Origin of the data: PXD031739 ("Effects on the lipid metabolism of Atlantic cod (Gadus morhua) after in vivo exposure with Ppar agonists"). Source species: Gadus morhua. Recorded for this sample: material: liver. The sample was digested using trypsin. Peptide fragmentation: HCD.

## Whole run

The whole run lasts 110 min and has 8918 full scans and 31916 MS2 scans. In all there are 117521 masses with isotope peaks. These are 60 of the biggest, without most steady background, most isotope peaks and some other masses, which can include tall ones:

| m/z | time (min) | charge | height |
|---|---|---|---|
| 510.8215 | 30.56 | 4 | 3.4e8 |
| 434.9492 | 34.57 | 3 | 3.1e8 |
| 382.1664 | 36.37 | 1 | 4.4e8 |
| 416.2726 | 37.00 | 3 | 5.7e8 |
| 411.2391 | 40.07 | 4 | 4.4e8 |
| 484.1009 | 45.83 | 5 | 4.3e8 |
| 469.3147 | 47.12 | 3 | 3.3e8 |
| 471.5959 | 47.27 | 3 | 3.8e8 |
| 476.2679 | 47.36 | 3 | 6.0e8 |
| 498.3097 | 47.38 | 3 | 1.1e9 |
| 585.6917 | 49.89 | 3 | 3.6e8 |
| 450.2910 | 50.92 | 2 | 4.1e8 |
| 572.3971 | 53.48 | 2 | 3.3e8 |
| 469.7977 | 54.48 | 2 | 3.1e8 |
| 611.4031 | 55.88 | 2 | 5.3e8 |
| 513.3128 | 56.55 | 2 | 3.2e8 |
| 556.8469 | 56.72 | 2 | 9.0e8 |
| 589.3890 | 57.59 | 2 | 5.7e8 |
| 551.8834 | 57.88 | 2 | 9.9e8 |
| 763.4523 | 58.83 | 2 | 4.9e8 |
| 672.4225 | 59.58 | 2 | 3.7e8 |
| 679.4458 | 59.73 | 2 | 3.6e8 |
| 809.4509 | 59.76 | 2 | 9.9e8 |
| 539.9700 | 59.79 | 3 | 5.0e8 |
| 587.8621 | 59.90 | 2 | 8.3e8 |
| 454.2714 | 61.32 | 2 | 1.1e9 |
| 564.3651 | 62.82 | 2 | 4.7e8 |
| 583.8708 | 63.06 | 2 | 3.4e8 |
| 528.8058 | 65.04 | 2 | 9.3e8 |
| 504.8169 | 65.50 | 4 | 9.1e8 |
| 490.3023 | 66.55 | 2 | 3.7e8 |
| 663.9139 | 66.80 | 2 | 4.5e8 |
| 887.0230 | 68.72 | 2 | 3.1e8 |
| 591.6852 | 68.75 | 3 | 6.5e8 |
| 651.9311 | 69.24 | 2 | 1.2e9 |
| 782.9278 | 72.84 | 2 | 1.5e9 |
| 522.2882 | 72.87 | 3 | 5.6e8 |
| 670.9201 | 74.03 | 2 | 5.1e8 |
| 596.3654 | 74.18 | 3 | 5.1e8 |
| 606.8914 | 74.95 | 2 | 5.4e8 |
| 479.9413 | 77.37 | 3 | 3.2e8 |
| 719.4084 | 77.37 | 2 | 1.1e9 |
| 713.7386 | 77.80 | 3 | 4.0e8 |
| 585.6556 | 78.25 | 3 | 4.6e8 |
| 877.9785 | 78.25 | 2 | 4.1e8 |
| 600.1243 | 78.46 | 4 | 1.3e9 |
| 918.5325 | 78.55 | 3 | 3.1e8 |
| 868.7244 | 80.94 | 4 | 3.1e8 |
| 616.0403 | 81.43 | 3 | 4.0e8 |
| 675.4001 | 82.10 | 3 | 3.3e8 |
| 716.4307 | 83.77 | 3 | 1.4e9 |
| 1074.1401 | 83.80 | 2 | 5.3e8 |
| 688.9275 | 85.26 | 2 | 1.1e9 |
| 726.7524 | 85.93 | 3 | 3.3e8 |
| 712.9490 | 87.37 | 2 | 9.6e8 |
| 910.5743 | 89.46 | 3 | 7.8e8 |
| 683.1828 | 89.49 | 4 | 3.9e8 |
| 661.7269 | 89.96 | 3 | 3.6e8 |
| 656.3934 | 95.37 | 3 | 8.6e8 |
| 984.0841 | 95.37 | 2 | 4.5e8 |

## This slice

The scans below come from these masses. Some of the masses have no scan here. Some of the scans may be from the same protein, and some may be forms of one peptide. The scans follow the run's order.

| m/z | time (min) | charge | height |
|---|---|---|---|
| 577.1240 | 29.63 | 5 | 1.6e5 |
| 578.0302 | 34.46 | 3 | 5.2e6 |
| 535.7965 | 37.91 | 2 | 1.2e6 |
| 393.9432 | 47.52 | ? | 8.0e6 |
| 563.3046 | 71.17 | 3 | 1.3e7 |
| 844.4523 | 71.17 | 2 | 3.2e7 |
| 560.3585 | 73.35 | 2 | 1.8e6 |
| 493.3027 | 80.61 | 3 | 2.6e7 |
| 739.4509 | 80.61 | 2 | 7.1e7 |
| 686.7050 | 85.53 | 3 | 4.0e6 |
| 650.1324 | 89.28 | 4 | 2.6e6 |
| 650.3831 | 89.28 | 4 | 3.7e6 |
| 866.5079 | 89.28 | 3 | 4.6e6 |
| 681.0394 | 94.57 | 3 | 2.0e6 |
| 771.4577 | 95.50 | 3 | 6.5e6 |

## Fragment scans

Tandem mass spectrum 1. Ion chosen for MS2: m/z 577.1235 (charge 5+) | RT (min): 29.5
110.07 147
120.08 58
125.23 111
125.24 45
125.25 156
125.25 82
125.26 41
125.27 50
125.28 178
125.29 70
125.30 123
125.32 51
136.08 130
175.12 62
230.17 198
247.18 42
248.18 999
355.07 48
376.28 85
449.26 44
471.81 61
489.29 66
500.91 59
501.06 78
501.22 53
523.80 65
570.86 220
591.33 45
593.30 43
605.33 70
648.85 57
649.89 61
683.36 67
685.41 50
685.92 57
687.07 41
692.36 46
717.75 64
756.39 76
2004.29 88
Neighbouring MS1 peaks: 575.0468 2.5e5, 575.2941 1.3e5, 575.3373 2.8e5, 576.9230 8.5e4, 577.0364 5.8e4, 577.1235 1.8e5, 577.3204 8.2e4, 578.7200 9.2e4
Matched peaks: no ion series assigned
Possible peptides: no peptide assigned

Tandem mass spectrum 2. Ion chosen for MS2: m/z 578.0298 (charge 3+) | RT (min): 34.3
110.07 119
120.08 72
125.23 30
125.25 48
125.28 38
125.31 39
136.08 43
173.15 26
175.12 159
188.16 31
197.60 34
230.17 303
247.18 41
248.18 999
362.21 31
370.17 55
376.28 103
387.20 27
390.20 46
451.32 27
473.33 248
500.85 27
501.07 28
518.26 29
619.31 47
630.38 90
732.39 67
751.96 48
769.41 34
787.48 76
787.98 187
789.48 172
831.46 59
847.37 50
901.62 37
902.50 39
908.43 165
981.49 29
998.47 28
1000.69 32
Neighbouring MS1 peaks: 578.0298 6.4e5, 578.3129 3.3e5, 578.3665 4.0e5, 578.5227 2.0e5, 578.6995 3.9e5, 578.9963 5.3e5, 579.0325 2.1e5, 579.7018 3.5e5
Matched peaks: 230.17 -> tag ion, 362.21 -> a1, 376.28 -> y1, 390.20 -> b1, 451.32 -> y4^2+, 473.33 -> y2, 500.85 -> y5^2+, 518.26 -> b2, 619.31 -> b3, 630.38 -> b7^2+, 732.39 -> b4, 831.46 -> b5, 901.62 -> y4, 902.50 -> b6, 1000.69 -> y5
Possible peptides:
1. [+229.1629]-C[+57.0215]QTLVAK[+229.1629]PK[+229.1629] (near certain, 99%)

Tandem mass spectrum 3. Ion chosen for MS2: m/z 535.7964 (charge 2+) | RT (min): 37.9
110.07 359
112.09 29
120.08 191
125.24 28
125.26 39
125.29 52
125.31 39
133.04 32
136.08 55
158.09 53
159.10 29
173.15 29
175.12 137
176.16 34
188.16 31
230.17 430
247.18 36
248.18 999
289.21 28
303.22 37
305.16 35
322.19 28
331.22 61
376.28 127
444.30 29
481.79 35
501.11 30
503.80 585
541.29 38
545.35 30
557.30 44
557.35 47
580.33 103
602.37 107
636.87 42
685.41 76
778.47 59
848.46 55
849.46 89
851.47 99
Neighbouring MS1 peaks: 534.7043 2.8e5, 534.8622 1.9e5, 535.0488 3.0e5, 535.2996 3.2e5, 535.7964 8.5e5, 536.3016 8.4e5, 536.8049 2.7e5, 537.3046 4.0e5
Matched peaks: 112.09 -> immonium R-NH3, 120.08 -> immonium F, 158.09 -> y1-NH3, 175.12 -> y1, 230.17 -> tag ion, 303.22 -> a1, 305.16 -> y2-NH3, 322.19 -> y2, 331.22 -> b1, 444.30 -> b2, 503.80 -> p-CH4SO^2+, 545.35 -> b3, 602.37 -> b4, 685.41 -> b5-CH4SO
Possible peptides:
1. [+229.1629]-TLTGM[+15.9949]FR (very likely, 90%)

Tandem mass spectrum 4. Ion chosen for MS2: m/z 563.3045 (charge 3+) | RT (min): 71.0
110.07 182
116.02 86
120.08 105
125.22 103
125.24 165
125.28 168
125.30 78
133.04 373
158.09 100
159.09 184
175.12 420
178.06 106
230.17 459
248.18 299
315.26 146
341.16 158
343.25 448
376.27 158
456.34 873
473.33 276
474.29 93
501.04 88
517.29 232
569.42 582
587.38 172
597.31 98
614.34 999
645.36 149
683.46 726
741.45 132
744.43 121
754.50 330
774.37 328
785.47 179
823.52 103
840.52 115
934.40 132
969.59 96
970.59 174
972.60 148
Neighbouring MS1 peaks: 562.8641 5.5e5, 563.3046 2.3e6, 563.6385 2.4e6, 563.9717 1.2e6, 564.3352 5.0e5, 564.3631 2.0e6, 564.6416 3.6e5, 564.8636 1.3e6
Matched peaks: 133.04 -> immonium C(cam), 158.09 -> y1-NH3, 159.09 -> immonium W, 175.12 -> y1, 230.17 -> tag ion, 315.26 -> a1, 341.16 -> internal-PGW, 343.25 -> b1, 456.34 -> b2, 517.29 -> y4, 569.42 -> b3, 597.31 -> y5-NH3, 614.34 -> y5, 683.46 -> b4, 754.50 -> b5, 774.37 -> y6, 934.40 -> y7
Possible peptides:
1. [+229.1629]-ILLNAC[+57.0215]C[+57.0215]PGWVR (near certain, 99%)

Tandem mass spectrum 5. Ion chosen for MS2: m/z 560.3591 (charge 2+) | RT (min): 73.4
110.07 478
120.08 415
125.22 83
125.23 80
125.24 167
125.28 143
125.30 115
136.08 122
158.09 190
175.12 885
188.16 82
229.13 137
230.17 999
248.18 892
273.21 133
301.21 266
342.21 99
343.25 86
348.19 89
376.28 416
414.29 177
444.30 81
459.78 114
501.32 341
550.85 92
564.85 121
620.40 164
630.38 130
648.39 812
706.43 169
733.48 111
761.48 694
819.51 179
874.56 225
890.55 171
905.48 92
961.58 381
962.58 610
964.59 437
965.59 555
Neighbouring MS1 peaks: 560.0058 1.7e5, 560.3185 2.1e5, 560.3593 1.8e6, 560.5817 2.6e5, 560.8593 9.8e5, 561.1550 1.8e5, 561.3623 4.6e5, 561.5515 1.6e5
Matched peaks: 120.08 -> immonium F, 158.09 -> y1-NH3, 175.12 -> y1, 229.13 -> y2-NH3, 230.17 -> tag ion, 273.21 -> a1, 301.21 -> b1, 342.21 -> y3-NH3, 348.19 -> internal-LSF, 414.29 -> b2, 501.32 -> b3, 620.40 -> a4, 630.38 -> b4-H2O, 648.39 -> b4, 706.43 -> y6, 733.48 -> a5, 761.48 -> b5, 819.51 -> y7, 874.56 -> b6
Possible peptides:
1. [+229.1629]-ALSFILAR (near certain, 99%)

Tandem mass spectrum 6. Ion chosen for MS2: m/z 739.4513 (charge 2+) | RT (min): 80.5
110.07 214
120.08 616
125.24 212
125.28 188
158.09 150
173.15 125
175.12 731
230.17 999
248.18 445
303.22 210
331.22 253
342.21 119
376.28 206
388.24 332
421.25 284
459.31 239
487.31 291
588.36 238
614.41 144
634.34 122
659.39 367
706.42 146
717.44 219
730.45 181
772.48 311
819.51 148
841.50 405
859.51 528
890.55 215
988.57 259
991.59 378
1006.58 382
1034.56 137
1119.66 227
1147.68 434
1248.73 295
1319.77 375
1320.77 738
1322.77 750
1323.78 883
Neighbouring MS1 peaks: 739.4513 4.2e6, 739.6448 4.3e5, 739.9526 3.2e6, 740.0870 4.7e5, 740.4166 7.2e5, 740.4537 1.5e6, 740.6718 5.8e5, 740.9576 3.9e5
Against scan 5, this peptide measures about 358.18 Da heavier. Shared peaks include that scan's y1, y6 and y7. Moved by the same mass: scan 5's b1 to 659.39 (b5 here), b2 to 772.48 (b6 here), b3 to 859.51 (b7 here), b4 to 1006.58 (b8 here), b5 to 1119.66 (b9 here).
Matched peaks: 120.08 -> immonium F, 158.09 -> y1-NH3, 175.12 -> y1, 230.17 -> tag ion, 303.22 -> a1, 331.22 -> b1, 342.21 -> y3-NH3, 388.24 -> b2, 459.31 -> a3, 487.31 -> b3, 588.36 -> b4, 659.39 -> b5, 706.42 -> y6, 730.45 -> p-H2O^2+, 772.48 -> b6, 819.51 -> y7, 841.50 -> b7-H2O, 859.51 -> b7, 890.55 -> y8, 988.57 -> b8-H2O, 991.59 -> y9, 1006.58 -> b8, 1119.66 -> b9, 1147.68 -> y11
Possible peptides:
1. [+229.1629]-TGVTALSFILAR (near certain, 99%)

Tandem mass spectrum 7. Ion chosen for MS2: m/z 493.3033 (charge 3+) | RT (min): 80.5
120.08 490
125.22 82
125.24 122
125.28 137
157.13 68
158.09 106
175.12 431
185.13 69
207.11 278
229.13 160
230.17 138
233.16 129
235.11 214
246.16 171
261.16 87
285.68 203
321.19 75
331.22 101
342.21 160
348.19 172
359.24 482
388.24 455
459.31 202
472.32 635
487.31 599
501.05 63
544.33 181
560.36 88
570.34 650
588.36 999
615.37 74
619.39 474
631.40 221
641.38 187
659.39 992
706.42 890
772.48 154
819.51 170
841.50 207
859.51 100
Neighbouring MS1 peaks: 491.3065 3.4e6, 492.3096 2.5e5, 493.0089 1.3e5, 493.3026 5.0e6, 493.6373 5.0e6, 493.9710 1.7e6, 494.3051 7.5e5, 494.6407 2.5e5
The same neutral mass as scan 6, at another charge and at about the same time. Recurring here: scan 6's b3, b4, b5, b6, b7, y1, y6 and y7.
Matched peaks: 120.08 -> immonium F, 157.13 -> internal-AL-CO, 158.09 -> y1-NH3, 175.12 -> y1, 185.13 -> internal-AL, 207.11 -> internal-SF-CO, 229.13 -> y2-NH3, 230.17 -> tag ion, 233.16 -> internal-FI-CO, 235.11 -> internal-SF, 246.16 -> y2, 261.16 -> internal-FI, 331.22 -> b1, 342.21 -> y3-NH3, 348.19 -> internal-LSF, 359.24 -> y3, 388.24 -> b2, 459.31 -> a3, 472.32 -> y4, 487.31 -> b3, 560.36 -> a4, 570.34 -> b4-H2O, 588.36 -> b4, 619.39 -> y5, 631.40 -> a5, 641.38 -> b5-H2O, 659.39 -> b5, 706.42 -> y6, 772.48 -> b6, 819.51 -> y7, 841.50 -> b7-H2O, 859.51 -> b7
Possible peptides:
1. [+229.1629]-TGVTALSFILAR (near certain, 99%)

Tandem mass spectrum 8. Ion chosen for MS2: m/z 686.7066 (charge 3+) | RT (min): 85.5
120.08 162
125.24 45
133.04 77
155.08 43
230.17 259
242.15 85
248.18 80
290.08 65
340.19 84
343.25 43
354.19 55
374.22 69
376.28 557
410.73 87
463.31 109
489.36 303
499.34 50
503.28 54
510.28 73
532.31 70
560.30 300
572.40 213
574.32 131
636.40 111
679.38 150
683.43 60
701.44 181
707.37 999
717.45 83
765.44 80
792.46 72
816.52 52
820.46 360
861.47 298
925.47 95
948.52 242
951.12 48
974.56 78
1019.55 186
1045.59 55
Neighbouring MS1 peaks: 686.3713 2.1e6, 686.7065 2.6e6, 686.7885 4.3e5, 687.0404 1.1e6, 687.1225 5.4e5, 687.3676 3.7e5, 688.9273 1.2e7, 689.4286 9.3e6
Matched peaks: 120.08 -> immonium F, 133.04 -> immonium C(cam), 230.17 -> tag ion, 242.15 -> internal-IQ, 290.08 -> internal-C[+57.0215]E, 374.22 -> b2, 376.28 -> y1, 489.36 -> y2, 532.31 -> a3, 560.30 -> b3, 572.40 -> y3-CH4SO, 636.40 -> y3, 679.38 -> a4, 701.44 -> y4-CH4SO, 707.37 -> b4, 765.44 -> y4, 792.46 -> a5, 820.46 -> b5, 861.47 -> y5-CH4SO, 925.47 -> y5, 948.52 -> b6, 974.56 -> y6-CH4SO, 1019.55 -> b7, 1045.59 -> y7-CH4SO
Possible peptides:
1. [+229.1629]-GSWFIQALC[+57.0215]EM[+15.9949]LK[+229.1629] selected as M+1 (near certain, 99%)

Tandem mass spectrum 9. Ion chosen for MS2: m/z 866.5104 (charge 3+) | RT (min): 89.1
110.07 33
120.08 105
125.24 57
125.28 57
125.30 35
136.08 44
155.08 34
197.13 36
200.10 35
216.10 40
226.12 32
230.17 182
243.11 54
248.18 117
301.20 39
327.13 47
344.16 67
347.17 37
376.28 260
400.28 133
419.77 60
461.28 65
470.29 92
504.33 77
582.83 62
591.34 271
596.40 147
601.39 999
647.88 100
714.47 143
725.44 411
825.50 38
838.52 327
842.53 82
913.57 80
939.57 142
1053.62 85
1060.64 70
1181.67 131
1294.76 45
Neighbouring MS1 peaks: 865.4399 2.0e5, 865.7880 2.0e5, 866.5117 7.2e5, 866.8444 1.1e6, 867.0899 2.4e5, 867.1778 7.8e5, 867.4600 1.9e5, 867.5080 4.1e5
Matched peaks: 120.08 -> immonium F, 197.13 -> internal-PV, 200.10 -> internal-AQ, 216.10 -> internal-TN, 226.12 -> internal-PQ, 230.17 -> tag ion, 243.11 -> internal-NQ, 301.20 -> y3^2+, 344.16 -> internal-TNQ, 347.17 -> internal-FAQ, 376.28 -> y1, 400.28 -> b2, 504.33 -> y2, 596.40 -> b4, 601.39 -> y3, 714.47 -> y4, 725.44 -> b5, 825.50 -> y5-NH3, 838.52 -> b6, 842.53 -> y5, 913.57 -> y6, 939.57 -> b7, 1053.62 -> b8, 1060.64 -> y7, 1181.67 -> b9, 1294.76 -> b10
Possible peptides:
1. [+229.1629]-GLPVEITNQIATAFAQLPQK[+229.1629] (near certain, 99%)

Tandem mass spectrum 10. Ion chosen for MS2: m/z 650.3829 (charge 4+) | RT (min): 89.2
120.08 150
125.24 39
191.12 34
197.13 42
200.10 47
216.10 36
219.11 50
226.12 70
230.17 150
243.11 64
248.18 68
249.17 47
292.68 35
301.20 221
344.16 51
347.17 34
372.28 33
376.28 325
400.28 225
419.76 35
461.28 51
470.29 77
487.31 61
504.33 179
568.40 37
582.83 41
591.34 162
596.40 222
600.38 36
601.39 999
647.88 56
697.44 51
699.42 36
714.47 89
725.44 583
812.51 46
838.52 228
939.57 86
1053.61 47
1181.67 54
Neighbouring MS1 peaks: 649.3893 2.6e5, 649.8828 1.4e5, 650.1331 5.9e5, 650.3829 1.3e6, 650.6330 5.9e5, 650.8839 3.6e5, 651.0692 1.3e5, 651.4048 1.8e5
Matched peaks: 120.08 -> immonium F, 191.12 -> internal-AF-CO, 197.13 -> internal-PV, 200.10 -> internal-AQ, 216.10 -> internal-TN, 219.11 -> internal-AF, 226.12 -> internal-PQ, 230.17 -> tag ion, 243.11 -> internal-NQ, 292.68 -> y3-NH3^2+, 301.20 -> y3^2+, 344.16 -> internal-TNQ, 347.17 -> internal-FAQ, 372.28 -> a2, 376.28 -> y1, 400.28 -> b2, 487.31 -> y2-NH3, 504.33 -> y2, 568.40 -> a4, 596.40 -> b4, 601.39 -> y3, 697.44 -> y4-NH3, 714.47 -> y4, 725.44 -> b5, 838.52 -> b6, 939.57 -> b7, 1053.61 -> b8, 1181.67 -> b9
Possible peptides:
1. [+229.1629]-GLPVEITNQIATAFAQLPQK[+229.1629] selected as M+1 (near certain, 99%)

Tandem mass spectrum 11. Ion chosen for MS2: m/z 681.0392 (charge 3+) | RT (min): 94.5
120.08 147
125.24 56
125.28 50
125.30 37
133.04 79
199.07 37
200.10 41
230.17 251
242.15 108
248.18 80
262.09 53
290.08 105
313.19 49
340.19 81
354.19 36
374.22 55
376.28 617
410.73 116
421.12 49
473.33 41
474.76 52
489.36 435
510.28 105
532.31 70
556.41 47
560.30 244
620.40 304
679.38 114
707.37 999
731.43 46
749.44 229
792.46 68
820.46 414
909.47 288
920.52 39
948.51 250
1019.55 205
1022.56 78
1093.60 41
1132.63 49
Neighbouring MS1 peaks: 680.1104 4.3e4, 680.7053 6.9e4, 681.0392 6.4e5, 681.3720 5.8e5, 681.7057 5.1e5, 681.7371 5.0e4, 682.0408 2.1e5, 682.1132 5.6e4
Matched peaks: 120.08 -> immonium F, 133.04 -> immonium C(cam), 200.10 -> internal-QA, 230.17 -> tag ion, 242.15 -> internal-IQ, 262.09 -> internal-C[+57.0215]E-CO, 290.08 -> internal-C[+57.0215]E, 313.19 -> internal-IQA, 374.22 -> b2, 376.28 -> y1, 421.12 -> internal-C[+57.0215]EM, 489.36 -> y2, 532.31 -> a3, 560.30 -> b3, 620.40 -> y3, 679.38 -> a4, 707.37 -> b4, 731.43 -> y4-H2O, 749.44 -> y4, 792.46 -> a5, 820.46 -> b5, 909.47 -> y5, 920.52 -> a6, 948.51 -> b6, 1019.55 -> b7, 1022.56 -> y6, 1093.60 -> y7, 1132.63 -> b8
Possible peptides:
1. [+229.1629]-GSWFIQALC[+57.0215]EMLK[+229.1629] (near certain, 99%)

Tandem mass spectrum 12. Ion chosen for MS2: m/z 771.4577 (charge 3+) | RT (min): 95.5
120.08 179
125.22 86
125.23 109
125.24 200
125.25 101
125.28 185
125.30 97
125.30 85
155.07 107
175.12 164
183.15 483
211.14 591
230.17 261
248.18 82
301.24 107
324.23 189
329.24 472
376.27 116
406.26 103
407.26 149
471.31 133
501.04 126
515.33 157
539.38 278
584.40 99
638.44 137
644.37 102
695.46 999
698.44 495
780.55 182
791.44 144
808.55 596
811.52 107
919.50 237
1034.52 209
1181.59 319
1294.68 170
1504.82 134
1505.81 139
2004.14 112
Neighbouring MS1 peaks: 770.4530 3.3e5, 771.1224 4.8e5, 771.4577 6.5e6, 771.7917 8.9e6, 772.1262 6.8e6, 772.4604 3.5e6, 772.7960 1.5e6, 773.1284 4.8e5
Matched peaks: 120.08 -> immonium F, 175.12 -> y1, 183.15 -> internal-PI-CO, 211.14 -> internal-PI, 230.17 -> tag ion, 301.24 -> a1, 324.23 -> internal-IPL, 329.24 -> b1, 515.33 -> y4, 539.38 -> b3, 638.44 -> b4, 644.37 -> y5, 695.46 -> b5, 780.55 -> a6, 791.44 -> y6, 808.55 -> b6, 919.50 -> y7, 1034.52 -> y8, 1181.59 -> y9, 1294.68 -> y10, 1504.82 -> y12, 1505.81 -> y12 13C
Possible peptides:
1. [+229.1629]-VPIVGIPLLFDQFENILR (near certain, 99%)

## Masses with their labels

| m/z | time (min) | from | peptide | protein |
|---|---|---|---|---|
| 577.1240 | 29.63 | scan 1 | unknown | - |
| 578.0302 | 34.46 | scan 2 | [+229.1629]-C[+57.0215]QTLVAK[+229.1629]PK[+229.1629] | a variant or close relative of CASP3 |
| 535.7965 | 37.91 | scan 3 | [+229.1629]-TLTGM[+15.9949]FR | CASP3 |
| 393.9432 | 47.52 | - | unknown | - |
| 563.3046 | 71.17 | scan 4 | [+229.1629]-ILLNAC[+57.0215]C[+57.0215]PGWVR | cbr1 |
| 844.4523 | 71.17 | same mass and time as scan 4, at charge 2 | [+229.1629]-ILLNAC[+57.0215]C[+57.0215]PGWVR | cbr1 |
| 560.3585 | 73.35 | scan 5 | [+229.1629]-ALSFILAR | cbr1 |
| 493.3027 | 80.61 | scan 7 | [+229.1629]-TGVTALSFILAR | cbr1 |
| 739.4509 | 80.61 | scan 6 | [+229.1629]-TGVTALSFILAR | cbr1 |
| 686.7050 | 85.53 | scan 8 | [+229.1629]-GSWFIQALC[+57.0215]EM[+15.9949]LK[+229.1629] selected as M+1 | CASP3 |
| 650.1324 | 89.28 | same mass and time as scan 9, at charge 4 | [+229.1629]-GLPVEITNQIATAFAQLPQK[+229.1629] | UDP-glucuronosyltransferase (A0A8C5FA75) |
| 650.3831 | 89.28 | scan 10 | [+229.1629]-GLPVEITNQIATAFAQLPQK[+229.1629] selected as M+1 | UDP-glucuronosyltransferase (A0A8C5FA75) |
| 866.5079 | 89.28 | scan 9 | [+229.1629]-GLPVEITNQIATAFAQLPQK[+229.1629] | UDP-glucuronosyltransferase (A0A8C5FA75) |
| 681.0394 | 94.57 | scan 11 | [+229.1629]-GSWFIQALC[+57.0215]EMLK[+229.1629] | CASP3 |
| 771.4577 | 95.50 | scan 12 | [+229.1629]-VPIVGIPLLFDQFENILR | UDP-glucuronosyltransferase (A0A8C5FA75) |

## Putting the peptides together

- Scans 2, 3, 8 and 11: 3 peptides of Caspase-3 (CASP3, A0A8C5CM19) or of its close relatives.
- Scans 4, 5, 6 and 7: 3 peptides of carbonyl reductase (NADPH) (cbr1, A0A8C5CH23). These scans cover residues 236-247 and 258-269 of its 314 residues.
- Scans 9, 10 and 12: 2 peptides of UDP-glucuronosyltransferase (LOC115531218, A0A8C5FA75). These scans cover residues 321-340 and 394-411 of its 533 residues.